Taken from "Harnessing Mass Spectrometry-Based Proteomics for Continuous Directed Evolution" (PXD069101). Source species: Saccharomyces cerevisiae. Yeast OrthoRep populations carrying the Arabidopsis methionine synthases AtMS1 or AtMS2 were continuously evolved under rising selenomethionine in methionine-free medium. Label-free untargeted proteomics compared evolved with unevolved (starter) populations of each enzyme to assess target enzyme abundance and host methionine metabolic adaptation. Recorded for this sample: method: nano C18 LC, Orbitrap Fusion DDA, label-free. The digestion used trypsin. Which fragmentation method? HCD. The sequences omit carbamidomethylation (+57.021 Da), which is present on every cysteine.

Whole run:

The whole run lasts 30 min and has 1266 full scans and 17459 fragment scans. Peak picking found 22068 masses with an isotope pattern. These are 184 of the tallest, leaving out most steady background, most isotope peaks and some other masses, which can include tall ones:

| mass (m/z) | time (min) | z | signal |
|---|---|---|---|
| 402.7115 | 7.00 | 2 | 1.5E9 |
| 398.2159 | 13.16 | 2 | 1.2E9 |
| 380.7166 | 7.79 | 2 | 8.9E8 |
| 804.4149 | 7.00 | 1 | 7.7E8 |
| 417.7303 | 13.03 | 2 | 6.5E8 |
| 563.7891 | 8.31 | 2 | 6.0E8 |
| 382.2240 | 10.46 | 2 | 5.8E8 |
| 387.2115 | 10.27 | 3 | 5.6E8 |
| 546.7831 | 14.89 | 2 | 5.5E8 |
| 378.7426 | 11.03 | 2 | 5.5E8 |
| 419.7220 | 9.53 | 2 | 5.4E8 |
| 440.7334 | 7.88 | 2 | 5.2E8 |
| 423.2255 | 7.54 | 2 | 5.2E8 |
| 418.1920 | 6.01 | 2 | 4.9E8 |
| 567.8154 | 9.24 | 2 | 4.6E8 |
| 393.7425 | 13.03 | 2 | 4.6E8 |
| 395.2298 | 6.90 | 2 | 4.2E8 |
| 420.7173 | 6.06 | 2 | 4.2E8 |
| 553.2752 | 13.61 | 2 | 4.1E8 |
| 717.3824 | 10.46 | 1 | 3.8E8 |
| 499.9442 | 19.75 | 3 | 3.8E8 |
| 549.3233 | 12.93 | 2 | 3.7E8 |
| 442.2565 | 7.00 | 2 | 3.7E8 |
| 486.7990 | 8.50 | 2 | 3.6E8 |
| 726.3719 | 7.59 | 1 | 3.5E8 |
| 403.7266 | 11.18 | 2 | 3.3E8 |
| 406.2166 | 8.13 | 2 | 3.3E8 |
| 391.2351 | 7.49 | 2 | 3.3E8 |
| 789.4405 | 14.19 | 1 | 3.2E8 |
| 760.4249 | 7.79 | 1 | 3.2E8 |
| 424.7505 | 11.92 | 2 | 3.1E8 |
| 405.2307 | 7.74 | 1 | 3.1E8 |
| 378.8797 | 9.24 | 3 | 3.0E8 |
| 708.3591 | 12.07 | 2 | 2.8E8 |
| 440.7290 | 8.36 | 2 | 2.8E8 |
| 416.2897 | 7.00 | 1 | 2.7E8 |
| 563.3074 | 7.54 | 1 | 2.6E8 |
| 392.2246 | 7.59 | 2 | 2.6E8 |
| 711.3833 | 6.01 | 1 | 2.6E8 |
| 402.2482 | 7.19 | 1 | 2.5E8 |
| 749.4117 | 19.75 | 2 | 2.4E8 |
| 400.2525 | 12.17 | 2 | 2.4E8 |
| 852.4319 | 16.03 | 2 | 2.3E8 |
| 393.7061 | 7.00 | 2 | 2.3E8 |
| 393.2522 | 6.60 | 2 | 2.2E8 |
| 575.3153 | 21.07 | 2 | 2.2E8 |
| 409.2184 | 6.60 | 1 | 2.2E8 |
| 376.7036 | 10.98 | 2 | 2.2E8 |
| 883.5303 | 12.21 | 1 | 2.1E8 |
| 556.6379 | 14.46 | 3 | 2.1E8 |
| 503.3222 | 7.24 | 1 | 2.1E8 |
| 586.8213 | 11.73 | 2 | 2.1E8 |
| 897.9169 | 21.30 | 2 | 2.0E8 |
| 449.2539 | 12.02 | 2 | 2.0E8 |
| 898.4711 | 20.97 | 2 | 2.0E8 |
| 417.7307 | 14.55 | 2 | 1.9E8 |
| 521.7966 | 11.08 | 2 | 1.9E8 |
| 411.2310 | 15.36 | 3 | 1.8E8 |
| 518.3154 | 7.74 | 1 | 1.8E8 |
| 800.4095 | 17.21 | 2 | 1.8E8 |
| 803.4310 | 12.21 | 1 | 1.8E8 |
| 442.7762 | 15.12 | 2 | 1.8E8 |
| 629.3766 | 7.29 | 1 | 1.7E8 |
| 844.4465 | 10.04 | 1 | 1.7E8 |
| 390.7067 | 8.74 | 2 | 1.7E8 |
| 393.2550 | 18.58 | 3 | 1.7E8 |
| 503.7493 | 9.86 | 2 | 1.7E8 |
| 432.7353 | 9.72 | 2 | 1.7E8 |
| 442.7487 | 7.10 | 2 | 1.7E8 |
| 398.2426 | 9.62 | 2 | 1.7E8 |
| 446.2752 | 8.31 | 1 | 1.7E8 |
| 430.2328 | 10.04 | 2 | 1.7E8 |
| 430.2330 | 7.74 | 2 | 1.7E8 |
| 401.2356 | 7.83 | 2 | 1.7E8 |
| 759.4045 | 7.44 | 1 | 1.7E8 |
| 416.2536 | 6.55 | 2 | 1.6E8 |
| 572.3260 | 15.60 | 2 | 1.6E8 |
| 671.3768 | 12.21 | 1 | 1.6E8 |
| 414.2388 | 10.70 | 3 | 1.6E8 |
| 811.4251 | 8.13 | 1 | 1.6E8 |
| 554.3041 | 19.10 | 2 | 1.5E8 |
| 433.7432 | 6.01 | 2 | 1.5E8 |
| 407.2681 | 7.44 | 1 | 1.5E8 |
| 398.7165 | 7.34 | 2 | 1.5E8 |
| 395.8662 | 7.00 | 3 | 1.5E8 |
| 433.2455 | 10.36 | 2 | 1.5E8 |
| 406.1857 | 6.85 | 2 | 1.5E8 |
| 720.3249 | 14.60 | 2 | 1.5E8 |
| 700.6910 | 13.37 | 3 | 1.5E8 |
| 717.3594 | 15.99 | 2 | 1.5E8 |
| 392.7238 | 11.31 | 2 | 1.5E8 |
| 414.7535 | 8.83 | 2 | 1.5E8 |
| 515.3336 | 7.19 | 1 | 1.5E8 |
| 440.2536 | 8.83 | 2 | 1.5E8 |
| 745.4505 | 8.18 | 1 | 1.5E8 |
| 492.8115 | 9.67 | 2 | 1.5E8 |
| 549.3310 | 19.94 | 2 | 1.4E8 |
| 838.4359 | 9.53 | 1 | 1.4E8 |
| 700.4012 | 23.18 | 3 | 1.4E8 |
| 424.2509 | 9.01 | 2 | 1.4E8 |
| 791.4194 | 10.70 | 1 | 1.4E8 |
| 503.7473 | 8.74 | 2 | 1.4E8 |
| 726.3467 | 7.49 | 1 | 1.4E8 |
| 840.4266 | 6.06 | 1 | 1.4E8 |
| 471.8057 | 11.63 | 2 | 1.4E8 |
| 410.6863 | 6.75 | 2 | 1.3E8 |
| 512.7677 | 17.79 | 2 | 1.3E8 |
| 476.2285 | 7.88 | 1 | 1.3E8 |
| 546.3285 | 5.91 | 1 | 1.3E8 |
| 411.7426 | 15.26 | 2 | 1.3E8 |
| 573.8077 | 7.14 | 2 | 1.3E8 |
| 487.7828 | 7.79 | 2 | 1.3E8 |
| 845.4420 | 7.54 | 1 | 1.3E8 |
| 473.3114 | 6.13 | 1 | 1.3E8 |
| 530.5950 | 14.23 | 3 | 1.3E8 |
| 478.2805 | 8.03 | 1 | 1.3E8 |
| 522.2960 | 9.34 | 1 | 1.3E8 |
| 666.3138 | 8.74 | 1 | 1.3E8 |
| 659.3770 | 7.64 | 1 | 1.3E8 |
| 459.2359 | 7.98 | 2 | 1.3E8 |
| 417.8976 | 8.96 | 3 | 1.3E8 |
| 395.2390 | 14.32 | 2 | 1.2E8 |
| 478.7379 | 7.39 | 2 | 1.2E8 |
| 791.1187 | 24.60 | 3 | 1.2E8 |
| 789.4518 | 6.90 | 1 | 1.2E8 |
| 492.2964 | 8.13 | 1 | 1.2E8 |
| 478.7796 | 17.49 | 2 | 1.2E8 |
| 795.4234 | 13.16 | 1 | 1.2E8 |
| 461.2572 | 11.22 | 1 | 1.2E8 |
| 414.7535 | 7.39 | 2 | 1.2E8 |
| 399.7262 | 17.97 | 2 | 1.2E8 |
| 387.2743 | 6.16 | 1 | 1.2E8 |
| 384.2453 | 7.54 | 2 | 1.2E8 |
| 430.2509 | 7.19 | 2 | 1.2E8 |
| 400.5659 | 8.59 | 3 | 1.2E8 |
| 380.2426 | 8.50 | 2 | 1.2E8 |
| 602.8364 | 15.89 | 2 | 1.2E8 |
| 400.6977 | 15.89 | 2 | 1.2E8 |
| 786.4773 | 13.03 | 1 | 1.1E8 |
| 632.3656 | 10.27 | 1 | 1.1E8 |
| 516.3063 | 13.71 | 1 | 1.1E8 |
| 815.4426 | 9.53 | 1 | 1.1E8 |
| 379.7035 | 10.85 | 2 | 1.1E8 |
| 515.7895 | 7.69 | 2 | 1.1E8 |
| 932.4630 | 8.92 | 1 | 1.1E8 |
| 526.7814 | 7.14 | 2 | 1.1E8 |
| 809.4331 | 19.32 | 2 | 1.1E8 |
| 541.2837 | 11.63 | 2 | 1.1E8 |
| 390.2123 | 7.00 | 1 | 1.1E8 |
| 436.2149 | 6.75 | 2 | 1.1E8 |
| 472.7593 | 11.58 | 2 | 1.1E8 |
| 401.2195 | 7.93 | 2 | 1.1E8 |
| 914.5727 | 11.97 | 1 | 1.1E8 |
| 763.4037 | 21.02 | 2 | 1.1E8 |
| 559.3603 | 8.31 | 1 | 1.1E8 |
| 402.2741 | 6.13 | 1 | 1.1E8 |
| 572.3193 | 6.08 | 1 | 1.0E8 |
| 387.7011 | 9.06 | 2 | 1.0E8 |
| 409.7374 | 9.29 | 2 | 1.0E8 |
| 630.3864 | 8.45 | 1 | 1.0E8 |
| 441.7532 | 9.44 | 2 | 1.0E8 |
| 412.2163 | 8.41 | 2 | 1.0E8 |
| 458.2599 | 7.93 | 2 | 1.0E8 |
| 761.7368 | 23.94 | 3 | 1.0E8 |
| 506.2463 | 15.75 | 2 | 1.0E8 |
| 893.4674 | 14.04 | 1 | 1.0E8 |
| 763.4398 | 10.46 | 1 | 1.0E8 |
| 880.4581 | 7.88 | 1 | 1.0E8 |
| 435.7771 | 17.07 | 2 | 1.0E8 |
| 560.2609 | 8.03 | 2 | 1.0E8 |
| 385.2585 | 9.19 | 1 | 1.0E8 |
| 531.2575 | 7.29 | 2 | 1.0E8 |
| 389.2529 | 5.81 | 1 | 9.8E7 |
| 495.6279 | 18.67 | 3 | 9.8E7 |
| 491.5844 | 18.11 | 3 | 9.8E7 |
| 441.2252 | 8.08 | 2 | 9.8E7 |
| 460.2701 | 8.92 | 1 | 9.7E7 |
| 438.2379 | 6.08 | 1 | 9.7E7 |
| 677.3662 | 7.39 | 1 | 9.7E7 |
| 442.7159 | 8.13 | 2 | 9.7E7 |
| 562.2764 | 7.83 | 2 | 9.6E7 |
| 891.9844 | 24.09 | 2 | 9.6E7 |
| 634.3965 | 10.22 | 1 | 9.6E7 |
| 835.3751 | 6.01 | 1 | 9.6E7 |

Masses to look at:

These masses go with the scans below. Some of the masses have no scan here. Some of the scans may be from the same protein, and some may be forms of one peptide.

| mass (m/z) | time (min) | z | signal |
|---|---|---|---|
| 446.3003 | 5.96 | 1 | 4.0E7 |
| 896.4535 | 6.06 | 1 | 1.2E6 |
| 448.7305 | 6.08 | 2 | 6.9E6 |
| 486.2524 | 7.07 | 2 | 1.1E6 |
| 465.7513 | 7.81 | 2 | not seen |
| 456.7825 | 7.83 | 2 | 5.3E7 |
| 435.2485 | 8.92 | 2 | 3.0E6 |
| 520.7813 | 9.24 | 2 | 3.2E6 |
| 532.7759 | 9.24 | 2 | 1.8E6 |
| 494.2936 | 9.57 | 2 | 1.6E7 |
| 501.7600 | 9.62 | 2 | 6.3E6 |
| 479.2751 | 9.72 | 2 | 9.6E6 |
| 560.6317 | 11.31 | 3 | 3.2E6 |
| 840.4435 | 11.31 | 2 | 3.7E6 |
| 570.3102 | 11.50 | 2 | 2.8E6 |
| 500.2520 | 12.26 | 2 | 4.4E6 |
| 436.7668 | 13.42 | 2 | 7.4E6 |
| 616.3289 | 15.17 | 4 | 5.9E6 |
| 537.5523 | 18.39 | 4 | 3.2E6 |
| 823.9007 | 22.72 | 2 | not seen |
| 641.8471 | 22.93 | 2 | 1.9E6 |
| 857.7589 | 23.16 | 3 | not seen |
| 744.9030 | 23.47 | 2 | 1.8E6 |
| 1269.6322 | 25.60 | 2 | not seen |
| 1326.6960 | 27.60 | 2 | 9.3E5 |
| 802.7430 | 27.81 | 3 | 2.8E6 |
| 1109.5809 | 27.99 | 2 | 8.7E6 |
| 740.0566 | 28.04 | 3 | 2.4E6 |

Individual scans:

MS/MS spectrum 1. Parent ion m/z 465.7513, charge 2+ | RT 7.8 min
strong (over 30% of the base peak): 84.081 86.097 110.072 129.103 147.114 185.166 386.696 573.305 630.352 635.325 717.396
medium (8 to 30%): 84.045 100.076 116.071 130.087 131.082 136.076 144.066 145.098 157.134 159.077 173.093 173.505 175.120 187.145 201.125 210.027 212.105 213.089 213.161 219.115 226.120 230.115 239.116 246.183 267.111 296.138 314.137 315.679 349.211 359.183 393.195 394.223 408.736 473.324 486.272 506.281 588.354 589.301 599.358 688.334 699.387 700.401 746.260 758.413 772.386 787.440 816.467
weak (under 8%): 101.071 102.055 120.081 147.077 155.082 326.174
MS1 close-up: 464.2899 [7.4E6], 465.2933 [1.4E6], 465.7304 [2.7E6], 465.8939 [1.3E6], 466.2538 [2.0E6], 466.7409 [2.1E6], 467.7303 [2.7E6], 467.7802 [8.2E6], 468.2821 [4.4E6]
Labelled peaks: {"y1 +K": 147.114, "y3 +TT": 349.211, "y4 +H": 486.272, "y5 +L": 599.358, "y6 +T": 700.401, "y7 +S": 787.440, "y7²⁺": 394.223, "b1 +[Acetyl]-T": 144.066, "y1-H2O": 129.103, "y1-NH3": 130.087, "b2-H2O": 213.089, "b3-H2O": 314.137, "a1": 116.071, "imm K-NH3": 84.081, "imm L/I": 86.097, "imm H": 110.072}
Match: [Acetyl]-TSTLHTTK (99%)
Protein: Putative pyridoxal kinase BUD17 (BUD17, P53727)

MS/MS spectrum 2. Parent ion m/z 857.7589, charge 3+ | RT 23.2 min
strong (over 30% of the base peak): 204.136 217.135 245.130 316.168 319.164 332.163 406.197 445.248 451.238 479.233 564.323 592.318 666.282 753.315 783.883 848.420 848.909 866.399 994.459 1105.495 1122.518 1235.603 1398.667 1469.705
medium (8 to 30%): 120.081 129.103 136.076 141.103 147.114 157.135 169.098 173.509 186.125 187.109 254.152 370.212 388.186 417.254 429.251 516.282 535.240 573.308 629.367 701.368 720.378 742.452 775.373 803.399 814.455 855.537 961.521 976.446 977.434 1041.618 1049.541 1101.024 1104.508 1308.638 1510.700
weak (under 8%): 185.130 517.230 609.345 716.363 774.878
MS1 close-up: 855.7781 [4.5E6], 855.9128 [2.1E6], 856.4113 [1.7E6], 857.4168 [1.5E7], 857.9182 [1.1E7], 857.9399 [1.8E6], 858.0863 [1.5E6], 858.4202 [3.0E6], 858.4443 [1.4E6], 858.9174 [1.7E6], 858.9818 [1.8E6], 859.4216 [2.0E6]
Labelled peaks: {"y1 +K": 147.114, "y20²⁺": 1101.024, "b2 +AI": 185.130, "y1-H2O": 129.103, "b3-H2O": 254.152, "a2": 157.135, "imm Y": 136.076}
Match: AISVGANTSAAQTLLQMDYKDDMK (60%)
Protein: Proteasome subunit alpha type-3 (PRE9, P23638), if the peptide is right

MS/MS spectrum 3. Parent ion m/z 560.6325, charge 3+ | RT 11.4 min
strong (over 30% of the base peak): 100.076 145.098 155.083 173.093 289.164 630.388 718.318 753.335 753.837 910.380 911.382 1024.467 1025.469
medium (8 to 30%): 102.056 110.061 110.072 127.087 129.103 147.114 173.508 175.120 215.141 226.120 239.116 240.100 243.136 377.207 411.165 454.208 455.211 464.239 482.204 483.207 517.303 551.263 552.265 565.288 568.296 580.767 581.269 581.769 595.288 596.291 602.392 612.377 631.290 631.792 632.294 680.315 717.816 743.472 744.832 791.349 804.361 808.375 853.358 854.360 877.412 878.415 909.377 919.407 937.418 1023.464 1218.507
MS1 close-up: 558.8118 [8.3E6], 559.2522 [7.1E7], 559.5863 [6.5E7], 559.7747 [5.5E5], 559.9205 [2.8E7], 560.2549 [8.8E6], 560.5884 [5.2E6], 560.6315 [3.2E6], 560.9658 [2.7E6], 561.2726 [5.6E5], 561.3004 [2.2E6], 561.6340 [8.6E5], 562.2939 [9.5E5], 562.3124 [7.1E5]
Labelled peaks: {"y1 +K": 147.114, "y3 +TE": 377.207, "y4 +S": 464.239, "y5 +T": 565.288, "y6 +D": 680.315, "y7 +Q": 808.375, "y8 +E": 937.418, "b5": 517.303, "b6 +L": 630.388, "b7 +L": 743.472, "y1-H2O": 129.103, "y7-NH3": 791.349, "y8-H2O": 919.407, "b6-H2O": 612.377, "a6": 602.392, "imm E": 102.056}
Match: KVTSTLLEQDTSTEK (99%)
Protein: Proteasome subunit alpha type-3 (PRE9, P23638)

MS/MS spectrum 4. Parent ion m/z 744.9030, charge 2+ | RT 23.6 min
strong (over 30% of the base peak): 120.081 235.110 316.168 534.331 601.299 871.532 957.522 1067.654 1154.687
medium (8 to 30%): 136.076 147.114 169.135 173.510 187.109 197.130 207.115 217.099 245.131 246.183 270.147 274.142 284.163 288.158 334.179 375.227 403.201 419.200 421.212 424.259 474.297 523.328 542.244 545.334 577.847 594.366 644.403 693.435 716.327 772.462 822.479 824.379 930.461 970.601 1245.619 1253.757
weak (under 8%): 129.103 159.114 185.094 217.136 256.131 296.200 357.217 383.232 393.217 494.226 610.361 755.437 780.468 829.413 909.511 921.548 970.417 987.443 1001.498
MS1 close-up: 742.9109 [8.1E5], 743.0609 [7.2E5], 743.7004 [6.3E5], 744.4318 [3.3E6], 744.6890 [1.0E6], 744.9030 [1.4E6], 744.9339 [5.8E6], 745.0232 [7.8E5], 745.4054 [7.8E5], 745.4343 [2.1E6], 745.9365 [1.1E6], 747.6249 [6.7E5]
Labelled peaks: {"y1 +K": 147.114, "y2 +V": 246.183, "y8": 957.522, "b3 +SSL": 288.158, "b4 +M": 419.200, "y1-H2O": 129.103, "b3-H2O": 270.147, "imm F": 120.081}
Match: SSLMIPNPQQFVK (90%)
Protein: Very-long-chain 3-oxoacyl-CoA reductase (IFA38, P38286) (or a close relative)

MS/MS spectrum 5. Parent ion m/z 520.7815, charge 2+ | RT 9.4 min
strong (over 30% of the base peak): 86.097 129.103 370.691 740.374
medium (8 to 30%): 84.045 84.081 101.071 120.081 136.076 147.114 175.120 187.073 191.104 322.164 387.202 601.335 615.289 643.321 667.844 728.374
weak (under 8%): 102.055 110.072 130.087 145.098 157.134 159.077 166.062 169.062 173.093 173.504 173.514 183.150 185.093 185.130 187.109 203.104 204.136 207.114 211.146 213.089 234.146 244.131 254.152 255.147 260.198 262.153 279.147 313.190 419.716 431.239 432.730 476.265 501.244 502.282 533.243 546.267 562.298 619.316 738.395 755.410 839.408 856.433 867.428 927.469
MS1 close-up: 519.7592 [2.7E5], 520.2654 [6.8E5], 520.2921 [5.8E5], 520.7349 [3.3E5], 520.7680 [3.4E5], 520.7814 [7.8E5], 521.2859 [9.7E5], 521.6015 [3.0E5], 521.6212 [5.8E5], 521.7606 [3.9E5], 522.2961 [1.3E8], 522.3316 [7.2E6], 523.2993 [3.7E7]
Labelled peaks: {"y1 +R": 175.120, "y3 +PD": 387.202, "y4 +N": 501.244, "y5 +N": 615.289, "y6 +L": 728.374, "y7 +Q": 856.433, "y8 +A": 927.469, "b2 +LA": 185.130, "b3 +Q": 313.190, "y7-NH3": 839.408, "y7-H2O²⁺": 419.716, "a2": 157.134, "imm Q-NH3": 84.045, "imm L/I": 86.097, "imm Q": 101.071}
Match: LAQLNNPDR (99%)
Protein: Anthranilate synthase component 1 (TRP2, P00899)

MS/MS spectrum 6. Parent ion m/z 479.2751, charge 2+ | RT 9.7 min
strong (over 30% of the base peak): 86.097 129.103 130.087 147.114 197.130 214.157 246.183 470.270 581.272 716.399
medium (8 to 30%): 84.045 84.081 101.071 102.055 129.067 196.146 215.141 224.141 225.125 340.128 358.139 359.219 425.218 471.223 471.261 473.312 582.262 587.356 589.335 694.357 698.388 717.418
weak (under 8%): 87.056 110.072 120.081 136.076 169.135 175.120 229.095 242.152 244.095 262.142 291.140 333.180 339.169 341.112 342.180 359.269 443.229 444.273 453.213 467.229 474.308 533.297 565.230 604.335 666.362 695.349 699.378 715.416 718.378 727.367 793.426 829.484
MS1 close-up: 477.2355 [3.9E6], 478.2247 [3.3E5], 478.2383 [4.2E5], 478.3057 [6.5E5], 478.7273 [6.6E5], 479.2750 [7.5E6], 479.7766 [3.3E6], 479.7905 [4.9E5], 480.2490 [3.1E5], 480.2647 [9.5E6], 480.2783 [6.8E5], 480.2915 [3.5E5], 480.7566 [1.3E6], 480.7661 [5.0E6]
Labelled peaks: {"y1 +K": 147.114, "y2 +V": 246.183, "y3 +I": 359.269, "y4 +N": 473.312, "y5 +N": 587.356, "y6 +E": 716.399, "y7 +I": 829.484, "b2 +QI": 242.152, "y1-H2O": 129.103, "y1-NH3": 130.087, "y6-H2O": 698.388, "y6-NH3": 699.378, "b2-H2O": 224.141, "b2-NH3": 225.125, "b4-H2O": 467.229, "b5-H2O": 581.272, "b5-NH3": 582.262, "b6-H2O": 694.357, "b7-H2O": 793.426, "a1": 101.071, "a2": 214.157, "precursor-H2O²⁺": 470.270, "int. NN": 229.095, "int. EN": 244.095, "int. ENN-H2O": 340.128, "int. NNI": 342.180, "int. ENN": 358.139, "int. IENN": 471.223, "imm E-H2O": 84.045, "imm K-NH3": 84.081, "imm L/I": 86.097, "imm N": 87.056, "imm E": 102.055}
Match: QIENNIVK (99%)
Protein: Nuclear and cytoplasmic polyadenylated RNA-binding protein PUB1 (PUB1, P32588)
Probable co-eluting peptide: QLNASLADK (2+), giving y2 262.142, y3 333.180, y5 533.297, y6 604.335, y7 718.378

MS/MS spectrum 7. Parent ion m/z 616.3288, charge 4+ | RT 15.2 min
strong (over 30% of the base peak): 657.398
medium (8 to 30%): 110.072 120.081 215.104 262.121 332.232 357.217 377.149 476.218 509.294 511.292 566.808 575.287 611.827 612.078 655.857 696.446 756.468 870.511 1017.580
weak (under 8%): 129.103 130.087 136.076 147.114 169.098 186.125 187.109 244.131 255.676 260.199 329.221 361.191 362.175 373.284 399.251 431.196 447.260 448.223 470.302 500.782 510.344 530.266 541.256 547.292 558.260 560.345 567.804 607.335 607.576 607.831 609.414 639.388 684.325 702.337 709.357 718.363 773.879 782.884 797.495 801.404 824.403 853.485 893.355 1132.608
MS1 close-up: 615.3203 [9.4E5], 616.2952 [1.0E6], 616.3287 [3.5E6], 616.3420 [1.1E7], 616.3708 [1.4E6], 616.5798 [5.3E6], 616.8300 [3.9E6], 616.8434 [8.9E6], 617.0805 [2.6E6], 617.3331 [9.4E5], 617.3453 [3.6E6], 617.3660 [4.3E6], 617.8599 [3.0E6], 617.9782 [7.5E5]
Labelled peaks: {"y1 +K": 147.114, "y2 +L": 260.199, "y3 +I": 373.284, "y4 +H": 510.344, "y4²⁺": 255.676, "y5 +V": 609.414, "y6 +S": 696.446, "y7 +T": 797.495, "y7²⁺": 399.251, "y11²⁺": 607.335, "y12²⁺ +P": 655.857, "b6": 702.337, "b7 +V": 801.404, "b13²⁺": 718.363, "b14²⁺ +E": 782.884, "y1-H2O": 129.103, "y1-NH3": 130.087, "b6-H2O": 684.325, "b13-H2O²⁺": 709.357, "b14-H2O²⁺": 773.879, "b15-H2O²⁺": 824.403, "precursor-H2O⁴⁺": 611.827, "precursor-NH3⁴⁺": 612.078, "int. KEV": 357.217, "imm H": 110.072, "y11²⁺ 13C": 607.831}
Match: ETDKEVVLTHPADETTSVHILK (99%)
Protein: Glucose-6-phosphate 1-epimerase (YMR099C, Q03161)

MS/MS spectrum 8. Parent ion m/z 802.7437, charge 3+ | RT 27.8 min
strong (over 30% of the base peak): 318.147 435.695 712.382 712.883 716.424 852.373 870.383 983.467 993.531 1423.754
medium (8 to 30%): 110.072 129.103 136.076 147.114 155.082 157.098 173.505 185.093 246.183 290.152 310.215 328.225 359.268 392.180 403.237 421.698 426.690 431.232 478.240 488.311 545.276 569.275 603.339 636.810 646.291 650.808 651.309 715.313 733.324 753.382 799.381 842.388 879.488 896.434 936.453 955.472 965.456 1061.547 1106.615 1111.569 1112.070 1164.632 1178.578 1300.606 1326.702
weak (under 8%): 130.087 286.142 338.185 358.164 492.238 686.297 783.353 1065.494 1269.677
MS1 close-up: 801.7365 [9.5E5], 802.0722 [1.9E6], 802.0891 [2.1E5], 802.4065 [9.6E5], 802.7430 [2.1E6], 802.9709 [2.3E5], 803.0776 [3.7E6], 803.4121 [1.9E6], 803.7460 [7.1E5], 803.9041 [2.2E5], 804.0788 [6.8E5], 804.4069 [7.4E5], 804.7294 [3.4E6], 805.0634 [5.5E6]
Labelled peaks: {"y1 +K": 147.114, "y2 +V": 246.183, "y3 +L": 359.268, "y4 +E": 488.311, "y5 +D": 603.339, "y6 +L": 716.424, "y7 +Y": 879.488, "y8 +N": 993.531, "y9 +I": 1106.615, "y10 +Y": 1269.677, "y11 +G": 1326.702, "y12 +P": 1423.754, "y12²⁺": 712.382, "y19²⁺": 1111.569, "b2 +SP": 185.093, "b3 +T": 286.142, "b6 +CTV": 646.291, "b7 +S": 733.324, "b8 +H": 870.383, "b8²⁺": 435.695, "b9 +I": 983.467, "b9²⁺": 492.238, "b11²⁺ +PG": 569.275, "b12 +Y": 1300.606, "b12²⁺": 650.808, "y1-H2O": 129.103, "y1-NH3": 130.087, "b7-H2O": 715.313, "b8-H2O": 852.373, "b8-H2O²⁺": 426.690, "b9-H2O": 965.456, "a2": 157.098, "a8": 842.388, "a9": 955.472, "int. PG": 155.082, "int. PGY": 318.147, "int. SHI": 338.185, "int. LDE": 358.164, "int. IPGY": 431.232, "int. PGYIN": 545.276, "imm H": 110.072, "imm Y": 136.076, "b12²⁺ 13C": 651.309, "y12²⁺ 13C": 712.883, "y19²⁺ 13C": 1112.070}
Match: SPTCTVSHIPGYINYLDELVK (98%)
Protein: Peroxiredoxin AHP1 (AHP1, P38013)

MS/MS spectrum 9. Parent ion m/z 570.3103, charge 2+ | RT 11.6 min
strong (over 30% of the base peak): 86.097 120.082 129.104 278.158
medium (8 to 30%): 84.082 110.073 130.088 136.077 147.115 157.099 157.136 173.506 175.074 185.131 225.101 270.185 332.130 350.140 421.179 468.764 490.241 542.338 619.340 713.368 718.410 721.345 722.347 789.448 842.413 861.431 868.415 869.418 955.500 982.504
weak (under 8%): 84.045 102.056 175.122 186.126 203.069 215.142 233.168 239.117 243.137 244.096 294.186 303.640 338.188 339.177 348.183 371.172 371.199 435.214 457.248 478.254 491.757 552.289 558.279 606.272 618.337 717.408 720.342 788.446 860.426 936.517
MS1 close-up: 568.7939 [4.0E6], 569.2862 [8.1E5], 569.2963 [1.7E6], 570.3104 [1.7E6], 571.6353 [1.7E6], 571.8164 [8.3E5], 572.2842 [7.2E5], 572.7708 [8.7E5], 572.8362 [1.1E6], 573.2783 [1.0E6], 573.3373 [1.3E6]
Labelled peaks: {"y1 +K": 147.115, "y6": 713.368, "y7 +E": 842.413, "y8 +L": 955.500, "y8²⁺": 478.254, "b2 +AL": 185.131, "y1-H2O": 129.104, "y1-NH3": 130.088, "y6-H2O²⁺": 348.183, "a2": 157.136, "imm E-H2O": 84.045, "imm K-NH3": 84.082, "imm L/I": 86.097, "imm E": 102.056, "imm H": 110.073}
Match: ALLESVENHK (90%)
Protein: LOG family protein YJL055W (YJL055W, P47044)

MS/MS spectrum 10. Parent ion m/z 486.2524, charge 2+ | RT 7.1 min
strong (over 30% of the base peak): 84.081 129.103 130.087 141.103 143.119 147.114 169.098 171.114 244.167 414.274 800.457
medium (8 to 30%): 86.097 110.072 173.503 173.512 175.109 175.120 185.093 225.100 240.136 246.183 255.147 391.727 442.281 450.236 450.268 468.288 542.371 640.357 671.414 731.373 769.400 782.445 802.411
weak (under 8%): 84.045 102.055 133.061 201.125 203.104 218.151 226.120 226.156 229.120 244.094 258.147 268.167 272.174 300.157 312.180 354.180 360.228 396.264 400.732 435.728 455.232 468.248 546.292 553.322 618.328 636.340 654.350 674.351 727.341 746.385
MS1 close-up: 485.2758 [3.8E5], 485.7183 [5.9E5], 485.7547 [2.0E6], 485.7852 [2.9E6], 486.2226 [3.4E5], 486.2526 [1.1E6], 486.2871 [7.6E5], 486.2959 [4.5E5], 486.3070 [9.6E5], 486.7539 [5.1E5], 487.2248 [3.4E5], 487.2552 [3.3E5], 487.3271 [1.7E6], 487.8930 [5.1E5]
Labelled peaks: {"y1 +R": 175.120, "y2 +H": 312.180, "y4 +QL": 553.322, "y5 +S": 640.357, "y6 +E": 769.400, "y7²⁺ +T": 435.728, "b2 +TT": 203.104, "b2-H2O": 185.093, "a2": 175.109, "imm E-H2O": 84.045, "imm L/I": 86.097, "imm E": 102.055, "imm H": 110.072}
Match: TTESQLHR (90%)
Protein: Phospho-2-dehydro-3-deoxyheptonate aldolase, tyrosine-inhibited (ARO4, P32449) (or a close relative)
Probable co-eluting peptide: APAGGAADAAAK (2+), giving y1 147.114, b2 169.098, y2 218.151, b3 240.136, b5 354.180, y4 360.228, y6 546.292, y8 674.351, y9 731.373, y10 802.411

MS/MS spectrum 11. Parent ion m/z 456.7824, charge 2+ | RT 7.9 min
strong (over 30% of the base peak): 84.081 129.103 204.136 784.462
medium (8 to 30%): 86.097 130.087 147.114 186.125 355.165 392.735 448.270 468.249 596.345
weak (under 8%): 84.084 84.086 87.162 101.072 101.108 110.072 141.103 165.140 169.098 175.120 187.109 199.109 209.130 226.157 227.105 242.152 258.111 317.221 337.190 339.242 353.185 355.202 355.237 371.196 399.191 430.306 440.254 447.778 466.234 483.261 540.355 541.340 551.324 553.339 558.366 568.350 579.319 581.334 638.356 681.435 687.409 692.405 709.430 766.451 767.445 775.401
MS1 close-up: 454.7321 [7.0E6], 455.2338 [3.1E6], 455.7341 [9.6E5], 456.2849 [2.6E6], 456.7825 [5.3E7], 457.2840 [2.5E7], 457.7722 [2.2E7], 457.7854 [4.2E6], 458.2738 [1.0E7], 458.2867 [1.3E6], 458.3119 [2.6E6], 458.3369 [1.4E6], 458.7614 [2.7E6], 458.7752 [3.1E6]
Labelled peaks: {"y1 +K": 147.114, "y2 +G": 204.136, "y3 +I": 317.221, "y4 +L": 430.306, "y5 +Q": 558.366, "y6 +E": 687.409, "y7 +P": 784.462, "y7²⁺": 392.735, "b2 +KP": 226.157, "b3 +E": 355.202, "b4 +Q": 483.261, "b5 +L": 596.345, "b6 +I": 709.430, "b7 +G": 766.451, "y1-H2O": 129.103, "y1-NH3": 130.087, "y2-H2O": 186.125, "y2-NH3": 187.109, "y5-NH3": 541.340, "b2-NH3": 209.130, "b3-H2O": 337.190, "b4-NH3": 466.234, "b5-NH3": 579.319, "b6-NH3": 692.405, "a1": 101.108, "a5": 568.350, "a6": 681.435, "precursor-H2O²⁺": 447.778, "precursor-NH3²⁺": 448.270, "int. PE-CO": 199.109, "int. PE": 227.105, "int. QL": 242.152, "int. EQ": 258.111, "int. EQL-H2O": 353.185, "int. PEQ": 355.165, "int. QLI": 355.237, "int. EQL": 371.196, "int. PEQL": 468.249, "int. PEQLI": 581.334, "int. PEQLIG": 638.356, "imm K-NH3": 84.081, "imm L/I": 86.097, "imm Q": 101.072}
Match: KPEQLIGK (99%)
Protein: ATP phosphoribosyltransferase (HIS1, P00498)

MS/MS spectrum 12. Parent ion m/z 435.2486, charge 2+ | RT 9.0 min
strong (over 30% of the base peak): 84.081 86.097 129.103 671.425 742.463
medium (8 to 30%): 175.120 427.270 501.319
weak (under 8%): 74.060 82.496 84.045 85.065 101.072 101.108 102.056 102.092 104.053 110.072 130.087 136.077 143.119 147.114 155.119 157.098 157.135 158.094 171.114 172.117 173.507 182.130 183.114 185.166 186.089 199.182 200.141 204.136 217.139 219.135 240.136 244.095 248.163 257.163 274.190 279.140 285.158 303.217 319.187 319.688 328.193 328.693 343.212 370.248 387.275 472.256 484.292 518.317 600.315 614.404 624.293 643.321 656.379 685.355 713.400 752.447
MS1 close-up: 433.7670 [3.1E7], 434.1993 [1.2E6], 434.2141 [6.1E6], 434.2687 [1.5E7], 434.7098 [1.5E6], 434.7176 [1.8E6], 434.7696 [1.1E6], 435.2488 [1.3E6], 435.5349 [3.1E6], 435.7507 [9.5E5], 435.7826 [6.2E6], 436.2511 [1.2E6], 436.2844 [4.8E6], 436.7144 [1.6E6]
Labelled peaks: {"y1 +R": 175.120, "y3 +PA": 343.212, "y4 +E": 472.256, "y5 +Q": 600.315, "y6 +I": 713.400, "b2 +GV": 157.098, "y1-NH3": 158.094, "a2": 129.103, "imm E-H2O": 84.045, "imm L/I": 86.097, "imm Q": 101.072, "imm E": 102.056}
Match: GVIQEPAR (95%)
Protein: DNA replication licensing factor MCM4 (MCM4, P30665)
Probable co-eluting peptide: KAGLNIVR (2+), giving b2 200.141, b3 257.163, y2 274.190, b4 370.248, y3 387.275, b5 484.292, y4 501.319, y5 614.404, y6 671.425, y7 742.463

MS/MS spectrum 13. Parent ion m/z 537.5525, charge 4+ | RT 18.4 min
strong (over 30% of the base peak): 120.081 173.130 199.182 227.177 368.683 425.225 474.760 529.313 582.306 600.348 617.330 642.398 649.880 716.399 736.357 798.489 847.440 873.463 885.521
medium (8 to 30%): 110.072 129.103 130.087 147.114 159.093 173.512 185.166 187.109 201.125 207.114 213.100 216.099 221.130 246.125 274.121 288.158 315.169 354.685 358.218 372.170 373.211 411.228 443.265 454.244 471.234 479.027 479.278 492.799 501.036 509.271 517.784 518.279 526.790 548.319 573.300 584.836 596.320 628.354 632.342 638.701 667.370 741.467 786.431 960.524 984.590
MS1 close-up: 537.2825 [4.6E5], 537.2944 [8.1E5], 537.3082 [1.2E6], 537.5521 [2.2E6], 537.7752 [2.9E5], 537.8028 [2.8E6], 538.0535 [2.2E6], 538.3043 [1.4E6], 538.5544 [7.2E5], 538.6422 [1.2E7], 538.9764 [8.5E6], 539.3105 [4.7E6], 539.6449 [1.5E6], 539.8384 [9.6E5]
Labelled peaks: {"y1 +K": 147.114, "y3 +PE": 373.211, "y3²⁺": 187.109, "y4 +R": 529.313, "y5 +L": 642.398, "y6 +V": 741.467, "y7 +G": 798.489, "y8 +S": 885.521, "y8²⁺": 443.265, "y9 +V": 984.590, "y9²⁺": 492.799, "y11²⁺ +SQ": 600.348, "y12²⁺ +V": 649.880, "y17⁴⁺": 479.027, "b3 +FSH": 372.170, "b4 +V": 471.234, "b6 +QH": 736.357, "b6²⁺": 368.683, "b6³⁺": 246.125, "b7²⁺ +L": 425.225, "b8²⁺ +V": 474.760, "b9²⁺ +S": 518.279, "b10²⁺ +Q": 582.306, "y1-H2O": 129.103, "y1-NH3": 130.087, "y10-NH3²⁺": 548.319, "b9-H2O²⁺": 509.271, "b10-H2O²⁺": 573.300, "a2": 207.114, "precursor³⁺": 716.399, "int. SQ": 216.099, "int. VSQ": 315.169, "imm H": 110.072, "imm F": 120.081, "y17⁴⁺ 13C": 479.278}
Match: FSHVQHLVSQVSGVLRPEK (99%)
Protein: Anthranilate synthase component 1 (TRP2, P00899)

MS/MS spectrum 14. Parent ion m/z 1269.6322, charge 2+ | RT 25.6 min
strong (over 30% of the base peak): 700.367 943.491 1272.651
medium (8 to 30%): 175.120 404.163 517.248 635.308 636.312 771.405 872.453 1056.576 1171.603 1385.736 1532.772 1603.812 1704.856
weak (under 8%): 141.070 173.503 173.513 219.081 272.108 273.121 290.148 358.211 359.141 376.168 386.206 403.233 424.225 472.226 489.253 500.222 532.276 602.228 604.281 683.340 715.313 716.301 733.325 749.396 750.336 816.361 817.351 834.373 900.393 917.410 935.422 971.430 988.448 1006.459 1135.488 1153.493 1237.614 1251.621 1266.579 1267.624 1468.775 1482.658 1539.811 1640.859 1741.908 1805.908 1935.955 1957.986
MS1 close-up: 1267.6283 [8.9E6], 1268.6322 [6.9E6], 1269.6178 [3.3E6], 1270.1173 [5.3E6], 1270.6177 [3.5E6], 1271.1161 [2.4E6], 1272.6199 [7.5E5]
Labelled peaks: {"y1 +R": 175.120, "y2 +D": 290.148, "y3 +I": 403.233, "y4 +E": 532.276, "y6 +PA": 700.367, "y7 +A": 771.405, "b2 +MS": 219.081, "b4 +AN": 404.163, "b5 +I": 517.248, "b6 +S": 604.281, "b7 +E": 733.325, "b8 +T": 834.373, "b9 +T": 935.422, "b10 +A": 1006.459, "y2-NH3": 273.121, "y3-NH3": 386.206, "y6-NH3": 683.340, "b3-H2O": 272.108, "b5-NH3": 500.222, "b7-H2O": 715.313, "b7-NH3": 716.301, "b8-H2O": 816.361, "b8-NH3": 817.351, "b9-H2O": 917.410, "b10-H2O": 988.448, "a4": 376.168, "a5": 489.253}
Match: MSANISETTAMITDIANAPAEIDR with an M+3 precursor (85%)
Protein: Pyruvate decarboxylase isozyme 2 (PDC5, P16467)

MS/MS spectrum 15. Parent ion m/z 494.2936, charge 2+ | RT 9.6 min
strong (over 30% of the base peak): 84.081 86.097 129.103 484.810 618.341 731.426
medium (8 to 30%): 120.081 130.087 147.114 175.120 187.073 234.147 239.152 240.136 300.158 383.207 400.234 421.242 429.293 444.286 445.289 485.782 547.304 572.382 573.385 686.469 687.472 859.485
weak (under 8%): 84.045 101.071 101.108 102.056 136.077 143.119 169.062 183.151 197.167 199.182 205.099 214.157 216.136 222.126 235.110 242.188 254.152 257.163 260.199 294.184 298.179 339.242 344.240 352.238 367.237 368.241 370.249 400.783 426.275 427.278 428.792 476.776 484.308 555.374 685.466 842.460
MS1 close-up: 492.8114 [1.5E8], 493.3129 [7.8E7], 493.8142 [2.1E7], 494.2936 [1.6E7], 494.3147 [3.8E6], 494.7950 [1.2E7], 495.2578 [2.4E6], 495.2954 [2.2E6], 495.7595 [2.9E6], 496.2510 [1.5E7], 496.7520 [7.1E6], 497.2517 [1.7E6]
Labelled peaks: {"y1 +R": 175.120, "y3 +PQ": 400.234, "y4 +F": 547.304, "y5 +A": 618.341, "y6 +I": 731.426, "y7 +Q": 859.485, "b2 +KQ": 257.163, "b3 +I": 370.249, "y3-NH3": 383.207, "y7-NH3": 842.460, "b2-H2O": 239.152, "b2-NH3": 240.136, "b3-H2O": 352.238, "a1": 101.108, "precursor-NH3²⁺": 485.782, "imm Q-NH3": 84.045, "imm K-NH3": 84.081, "imm L/I": 86.097, "imm Q": 101.071, "imm F": 120.081}
Match: KQIAFPQR (99%)
Protein: Large ribosomal subunit protein uL29A (RPL35A, P0CX84)
Probable co-eluting peptide: EGIIKPISK (2+), giving y1 147.114, b2 187.073, y2 234.147, b3 300.158, y4 444.286, y5 572.382, y6 685.466

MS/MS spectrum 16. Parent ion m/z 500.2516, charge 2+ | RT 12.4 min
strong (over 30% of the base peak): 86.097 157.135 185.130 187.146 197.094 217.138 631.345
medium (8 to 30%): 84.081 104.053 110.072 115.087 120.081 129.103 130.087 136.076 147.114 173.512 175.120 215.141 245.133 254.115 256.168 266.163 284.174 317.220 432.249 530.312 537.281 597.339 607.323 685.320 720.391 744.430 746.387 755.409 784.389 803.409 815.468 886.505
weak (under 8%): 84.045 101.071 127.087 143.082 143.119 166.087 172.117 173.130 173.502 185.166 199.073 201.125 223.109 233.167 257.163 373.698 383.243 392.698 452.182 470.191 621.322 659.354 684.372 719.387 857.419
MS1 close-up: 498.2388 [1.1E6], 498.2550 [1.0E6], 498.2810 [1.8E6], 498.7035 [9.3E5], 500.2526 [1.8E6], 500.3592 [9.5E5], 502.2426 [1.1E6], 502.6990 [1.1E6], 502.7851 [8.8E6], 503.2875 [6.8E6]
Labelled peaks: {"y1 +R": 175.120, "y5": 607.323, "y7 +SY": 857.419, "b2 +AA": 143.082, "a2": 115.087, "imm E-H2O": 84.045, "imm F": 120.081, "imm Y": 136.076}
Match: AASYFVGER (90%)
Protein: tRNA pseudouridine(38/39) synthase (DEG1, P31115)

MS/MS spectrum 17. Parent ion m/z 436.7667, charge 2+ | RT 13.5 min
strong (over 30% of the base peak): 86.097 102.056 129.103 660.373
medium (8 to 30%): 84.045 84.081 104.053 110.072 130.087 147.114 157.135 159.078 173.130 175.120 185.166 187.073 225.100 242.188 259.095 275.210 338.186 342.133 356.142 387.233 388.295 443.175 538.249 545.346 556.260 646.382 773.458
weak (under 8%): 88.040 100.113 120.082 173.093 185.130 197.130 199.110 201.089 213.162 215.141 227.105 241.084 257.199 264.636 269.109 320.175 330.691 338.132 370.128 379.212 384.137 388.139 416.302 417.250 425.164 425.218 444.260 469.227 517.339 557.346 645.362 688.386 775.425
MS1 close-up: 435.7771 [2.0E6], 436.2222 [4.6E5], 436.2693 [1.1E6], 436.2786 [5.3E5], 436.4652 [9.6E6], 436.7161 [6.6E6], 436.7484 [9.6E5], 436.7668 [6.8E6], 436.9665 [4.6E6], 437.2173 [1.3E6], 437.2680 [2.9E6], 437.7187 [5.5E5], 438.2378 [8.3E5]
Labelled peaks: {"y1 +R": 175.120, "y3 +LK": 416.302, "y4 +E": 545.346, "y5 +D": 660.373, "y5²⁺": 330.691, "y6 +L": 773.458, "y6²⁺": 387.233, "b2 +VL": 213.162, "a2": 185.166, "imm E-H2O": 84.045, "imm K-NH3": 84.081, "imm L/I": 86.097, "imm D": 88.040, "imm E": 102.056}
Match: VLDELKR (70%)
Protein: ATP phosphoribosyltransferase (HIS1, P00498), if the peptide is right

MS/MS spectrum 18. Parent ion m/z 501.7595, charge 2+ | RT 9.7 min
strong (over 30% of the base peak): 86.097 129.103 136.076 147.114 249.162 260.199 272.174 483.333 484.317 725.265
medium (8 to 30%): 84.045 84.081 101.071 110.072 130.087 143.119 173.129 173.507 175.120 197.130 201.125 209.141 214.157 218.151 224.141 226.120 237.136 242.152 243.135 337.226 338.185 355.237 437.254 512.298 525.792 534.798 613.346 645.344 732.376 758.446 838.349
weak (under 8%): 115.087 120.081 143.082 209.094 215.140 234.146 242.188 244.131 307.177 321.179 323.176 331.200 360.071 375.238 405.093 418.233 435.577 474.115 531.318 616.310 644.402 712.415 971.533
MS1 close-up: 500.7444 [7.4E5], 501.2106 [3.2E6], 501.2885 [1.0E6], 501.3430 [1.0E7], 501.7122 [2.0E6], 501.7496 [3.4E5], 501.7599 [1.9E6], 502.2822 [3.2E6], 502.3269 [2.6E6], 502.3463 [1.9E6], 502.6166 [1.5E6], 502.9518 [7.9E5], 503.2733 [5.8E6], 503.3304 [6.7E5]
Labelled peaks: {"y1 +R": 175.120, "y5": 645.344, "y5²⁺": 323.176, "y6 +S": 732.376, "b2 +AA": 143.082, "a2": 115.087, "imm E-H2O": 84.045, "imm L/I": 86.097, "imm Q": 101.071}
Match: AAQSPEMIR (90%)
Protein: 4-aminobutyrate aminotransferase (UGA1, P17649)
Probable co-eluting peptide: DKNLLAEAK (2+), giving y1 147.114, y2 218.151, b2 244.131, y4 418.233, y5 531.318, y6 644.402, y7 758.446

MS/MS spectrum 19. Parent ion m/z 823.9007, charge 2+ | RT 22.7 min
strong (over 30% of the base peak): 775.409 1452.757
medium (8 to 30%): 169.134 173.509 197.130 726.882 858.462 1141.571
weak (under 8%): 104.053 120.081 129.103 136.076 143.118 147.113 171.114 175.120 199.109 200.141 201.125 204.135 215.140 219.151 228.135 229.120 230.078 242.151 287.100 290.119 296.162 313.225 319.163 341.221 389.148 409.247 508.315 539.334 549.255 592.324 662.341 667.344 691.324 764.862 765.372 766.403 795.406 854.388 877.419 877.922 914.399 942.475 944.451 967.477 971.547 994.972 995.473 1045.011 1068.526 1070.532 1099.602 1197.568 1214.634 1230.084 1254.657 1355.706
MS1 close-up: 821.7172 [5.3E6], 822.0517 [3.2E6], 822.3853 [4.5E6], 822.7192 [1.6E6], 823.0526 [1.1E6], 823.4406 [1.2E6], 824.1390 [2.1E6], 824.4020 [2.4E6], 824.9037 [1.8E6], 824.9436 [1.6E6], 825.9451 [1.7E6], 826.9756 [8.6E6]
Labelled peaks: no assignments
Match: unknown

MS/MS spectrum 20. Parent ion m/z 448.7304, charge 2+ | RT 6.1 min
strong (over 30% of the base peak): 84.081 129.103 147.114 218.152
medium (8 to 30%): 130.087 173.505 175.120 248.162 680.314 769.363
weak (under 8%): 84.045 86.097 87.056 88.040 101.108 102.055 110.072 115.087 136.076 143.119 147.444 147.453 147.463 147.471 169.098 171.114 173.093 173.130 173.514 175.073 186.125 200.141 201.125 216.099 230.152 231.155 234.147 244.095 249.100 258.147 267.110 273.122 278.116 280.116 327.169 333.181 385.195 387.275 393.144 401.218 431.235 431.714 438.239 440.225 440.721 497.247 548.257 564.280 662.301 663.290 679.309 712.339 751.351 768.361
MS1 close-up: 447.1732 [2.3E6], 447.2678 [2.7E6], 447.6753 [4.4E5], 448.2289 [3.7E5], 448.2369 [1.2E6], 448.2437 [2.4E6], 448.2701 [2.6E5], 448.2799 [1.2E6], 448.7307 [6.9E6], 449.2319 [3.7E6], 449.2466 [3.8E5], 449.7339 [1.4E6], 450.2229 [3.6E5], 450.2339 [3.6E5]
Labelled peaks: {"y1 +K": 147.114, "y2 +A": 218.152, "y3 +D": 333.181, "y7": 768.361, "b2 +KG": 186.125, "b4 +TN": 401.218, "b5 +Y": 564.280, "b6 +D": 679.309, "y1-H2O": 129.103, "y1-NH3": 130.087, "y2-H2O": 200.141, "y2-NH3": 201.125, "b2-NH3": 169.098, "a1": 101.108, "int. GTN": 273.122, "int. NYD": 393.144, "imm K-NH3": 84.081, "imm N": 87.056, "imm D": 88.040, "imm Y": 136.076}
Match: KGTNYDAK (99%)
Protein: Phospho-2-dehydro-3-deoxyheptonate aldolase, tyrosine-inhibited (ARO4, P32449)

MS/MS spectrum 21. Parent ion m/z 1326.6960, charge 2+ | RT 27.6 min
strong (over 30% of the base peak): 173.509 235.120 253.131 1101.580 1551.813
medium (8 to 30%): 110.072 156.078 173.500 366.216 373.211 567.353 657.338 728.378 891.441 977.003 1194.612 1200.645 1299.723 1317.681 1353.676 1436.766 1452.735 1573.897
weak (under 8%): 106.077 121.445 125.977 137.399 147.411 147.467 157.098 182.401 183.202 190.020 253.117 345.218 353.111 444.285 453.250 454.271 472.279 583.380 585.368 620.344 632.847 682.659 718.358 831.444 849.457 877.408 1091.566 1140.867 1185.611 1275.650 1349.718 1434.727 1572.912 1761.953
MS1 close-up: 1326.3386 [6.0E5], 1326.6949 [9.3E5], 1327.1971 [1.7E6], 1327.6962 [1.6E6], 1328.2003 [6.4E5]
Labelled peaks: {"y1 +H": 156.078, "y2 +P": 253.131, "y3 +L": 366.216, "y4 +S": 453.250, "y6 +GF": 657.338, "y7 +A": 728.378, "y8 +Y": 891.441, "y10 +PI": 1101.580, "y11 +V": 1200.645, "y12 +V": 1299.723, "y13 +H": 1436.766, "y19²⁺": 977.003, "b4": 373.211, "b5 +V": 472.279, "b6 +L": 585.368, "b14": 1353.676, "b15 +V": 1452.735, "b16 +V": 1551.813, "b18 +PI": 1761.953, "y2-H2O": 235.120, "b5-H2O": 454.271, "b6-H2O": 567.353, "b15-H2O": 1434.727, "b22-H2O²⁺": 1091.566, "a4": 345.218, "a5": 444.285, "precursor-H2O²⁺": 1317.681, "int. GV": 157.098, "imm H": 110.072}
Match: TTGIVLDSGDGVTHVVPIYAGFSLPH (99%)
Protein: Actin (ACT1, P60010)

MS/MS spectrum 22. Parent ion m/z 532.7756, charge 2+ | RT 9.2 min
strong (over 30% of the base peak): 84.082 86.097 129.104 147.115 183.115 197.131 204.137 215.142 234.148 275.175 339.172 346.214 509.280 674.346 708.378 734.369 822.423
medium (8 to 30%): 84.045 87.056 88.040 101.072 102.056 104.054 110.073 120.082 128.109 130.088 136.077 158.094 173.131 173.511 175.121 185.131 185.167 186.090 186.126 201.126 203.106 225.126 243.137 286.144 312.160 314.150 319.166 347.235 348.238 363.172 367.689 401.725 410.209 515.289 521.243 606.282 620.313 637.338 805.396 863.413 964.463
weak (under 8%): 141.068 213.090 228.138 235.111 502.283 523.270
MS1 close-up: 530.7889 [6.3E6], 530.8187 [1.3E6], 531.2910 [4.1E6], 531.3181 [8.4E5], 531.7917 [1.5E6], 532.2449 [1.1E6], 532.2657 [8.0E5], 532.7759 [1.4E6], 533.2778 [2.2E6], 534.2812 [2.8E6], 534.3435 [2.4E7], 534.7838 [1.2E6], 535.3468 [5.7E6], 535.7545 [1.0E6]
Labelled peaks: {"y1 +K": 147.115, "y2 +G": 204.137, "y3 +A": 275.175, "y4 +A": 346.214, "y5 +Y": 509.280, "y6 +Q": 637.338, "y7 +A": 708.378, "y8 +N": 822.423, "b2 +EL": 243.137, "y1-H2O": 129.104, "y1-NH3": 130.088, "y2-H2O": 186.126, "y6-NH3": 620.313, "y8-NH3": 805.396, "b2-H2O": 225.126, "b3-H2O": 339.172, "b4-H2O": 410.209, "a1": 102.056, "a2": 215.142, "int. NA-CO": 158.094, "int. NA": 186.090, "int. LN": 228.138, "int. YA": 235.111, "int. NAQ": 314.150, "int. AQY": 363.172, "imm E-H2O": 84.045, "imm K-NH3": 84.082, "imm L/I": 86.097, "imm N": 87.056, "imm Q": 101.072, "imm Y": 136.077}
Match: ELNAQYAAGK (99%)
Protein: Endochitinase (CTS1, P29029)

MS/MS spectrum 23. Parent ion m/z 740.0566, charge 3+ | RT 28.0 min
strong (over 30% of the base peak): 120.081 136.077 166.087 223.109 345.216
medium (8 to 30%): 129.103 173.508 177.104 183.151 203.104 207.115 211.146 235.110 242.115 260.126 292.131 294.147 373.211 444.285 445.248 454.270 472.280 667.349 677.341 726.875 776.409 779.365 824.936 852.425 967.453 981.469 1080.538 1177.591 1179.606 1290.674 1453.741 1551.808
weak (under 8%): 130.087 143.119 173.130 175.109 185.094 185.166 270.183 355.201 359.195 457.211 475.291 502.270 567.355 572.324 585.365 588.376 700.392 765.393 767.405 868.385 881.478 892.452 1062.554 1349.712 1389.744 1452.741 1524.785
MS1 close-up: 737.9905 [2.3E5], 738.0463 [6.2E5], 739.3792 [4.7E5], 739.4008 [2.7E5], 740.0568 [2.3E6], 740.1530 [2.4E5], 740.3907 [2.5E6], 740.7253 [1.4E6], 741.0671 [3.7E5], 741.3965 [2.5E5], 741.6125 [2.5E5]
Relative to scan 21, the neutral mass is about 434.23 Da lighter. Recurring here: that scan's b4, b5, b6, b15 and b16. Shifted by that mass: that scan's y6 to 223.109 (y2 here), y7 to 294.147 (y3 here), y8 to 457.211 (y4 here), y10 to 667.349 (y6 here).
Labelled peaks: {"y1 +F": 166.087, "y2 +G": 223.109, "y3 +A": 294.147, "y4 +Y": 457.211, "y6 +PI": 667.349, "b2 +TT": 203.104, "b3 +G": 260.126, "b4 +I": 373.211, "b5 +V": 472.280, "b6 +L": 585.365, "b7 +D": 700.392, "b14²⁺": 677.341, "b15 +V": 1452.741, "b15²⁺": 726.875, "b16 +V": 1551.808, "b16²⁺": 776.409, "b17²⁺ +P": 824.936, "b18²⁺ +I": 881.478, "b2-H2O": 185.094, "b3-H2O": 242.115, "b4-H2O": 355.201, "b5-H2O": 454.270, "b6-H2O": 567.355, "b16-H2O²⁺": 767.405, "a2": 175.109, "a4": 345.216, "a5": 444.285, "int. PI-CO": 183.151, "int. YA-CO": 207.115, "int. PI": 211.146, "int. YA": 235.110, "int. GIV": 270.183, "int. YAG": 292.131, "int. PIYA": 445.248, "int. PIYAG": 502.270, "imm F": 120.081, "imm Y": 136.077, "b15 13C": 1453.741}
Match: TTGIVLDSGDGVTHVVPIYAGF (99%)
Protein: Actin (ACT1, P60010)

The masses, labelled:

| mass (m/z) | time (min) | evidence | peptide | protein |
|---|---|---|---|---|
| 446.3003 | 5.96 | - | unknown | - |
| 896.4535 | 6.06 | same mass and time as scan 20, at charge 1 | KGTNYDAK | ARO4 |
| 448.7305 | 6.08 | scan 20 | KGTNYDAK | ARO4 |
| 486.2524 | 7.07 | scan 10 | TTESQLHR | ARO4 (or a close relative) |
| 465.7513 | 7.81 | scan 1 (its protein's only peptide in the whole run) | [Acetyl]-TSTLHTTK | BUD17 (rests on one peptide) |
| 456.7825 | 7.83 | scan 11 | KPEQLIGK | HIS1 |
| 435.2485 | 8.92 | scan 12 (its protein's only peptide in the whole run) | GVIQEPAR | MCM4 (rests on one peptide) |
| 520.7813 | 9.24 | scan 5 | LAQLNNPDR | TRP2 |
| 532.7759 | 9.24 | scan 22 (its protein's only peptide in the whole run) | ELNAQYAAGK | CTS1 (rests on one peptide) |
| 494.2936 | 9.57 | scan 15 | KQIAFPQR | RPL35A |
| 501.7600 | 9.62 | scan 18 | AAQSPEMIR | UGA1 |
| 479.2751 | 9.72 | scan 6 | QIENNIVK | PUB1 |
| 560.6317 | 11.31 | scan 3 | KVTSTLLEQDTSTEK | PRE9 |
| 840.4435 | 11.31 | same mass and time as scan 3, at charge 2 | KVTSTLLEQDTSTEK | PRE9 |
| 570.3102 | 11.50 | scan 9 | ALLESVENHK | YJL055W |
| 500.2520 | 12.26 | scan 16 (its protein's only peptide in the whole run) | AASYFVGER | DEG1 (rests on one peptide) |
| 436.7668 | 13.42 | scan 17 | VLDELKR (uncertain) | HIS1, if the peptide is right |
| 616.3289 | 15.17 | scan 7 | ETDKEVVLTHPADETTSVHILK | YMR099C |
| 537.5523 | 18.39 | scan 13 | FSHVQHLVSQVSGVLRPEK | TRP2 |
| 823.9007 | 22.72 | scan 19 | unknown | - |
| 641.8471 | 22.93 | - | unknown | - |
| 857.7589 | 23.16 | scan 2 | AISVGANTSAAQTLLQMDYKDDMK (uncertain) | PRE9, if the peptide is right |
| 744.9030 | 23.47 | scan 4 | SSLMIPNPQQFVK | IFA38 (or a close relative) |
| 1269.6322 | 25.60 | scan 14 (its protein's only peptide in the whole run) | MSANISETTAMITDIANAPAEIDR with an M+3 precursor | PDC5 (rests on one peptide) |
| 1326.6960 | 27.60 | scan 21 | TTGIVLDSGDGVTHVVPIYAGFSLPH | ACT1 |
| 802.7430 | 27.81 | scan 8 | SPTCTVSHIPGYINYLDELVK | AHP1 |
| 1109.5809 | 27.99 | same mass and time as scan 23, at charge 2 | TTGIVLDSGDGVTHVVPIYAGF | ACT1 |
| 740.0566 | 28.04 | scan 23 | TTGIVLDSGDGVTHVVPIYAGF | ACT1 |

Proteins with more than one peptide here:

- Scans 5 and 13: 2 peptides of Anthranilate synthase component 1 (TRP2, P00899). These scans cover residues 49-57 and 375-393 of its 507 residues.
- Scans 10 and 20: 2 peptides of Phospho-2-dehydro-3-deoxyheptonate aldolase, tyrosine-inhibited (ARO4, P32449). These scans cover residues 181-188 and 253-260 of its 370 residues. 1 of the peptides could also come from a close relative.
- Scans 21 and 23: 2 peptides of Actin (ACT1, P60010). These scans cover residues 148-173 of its 375 residues.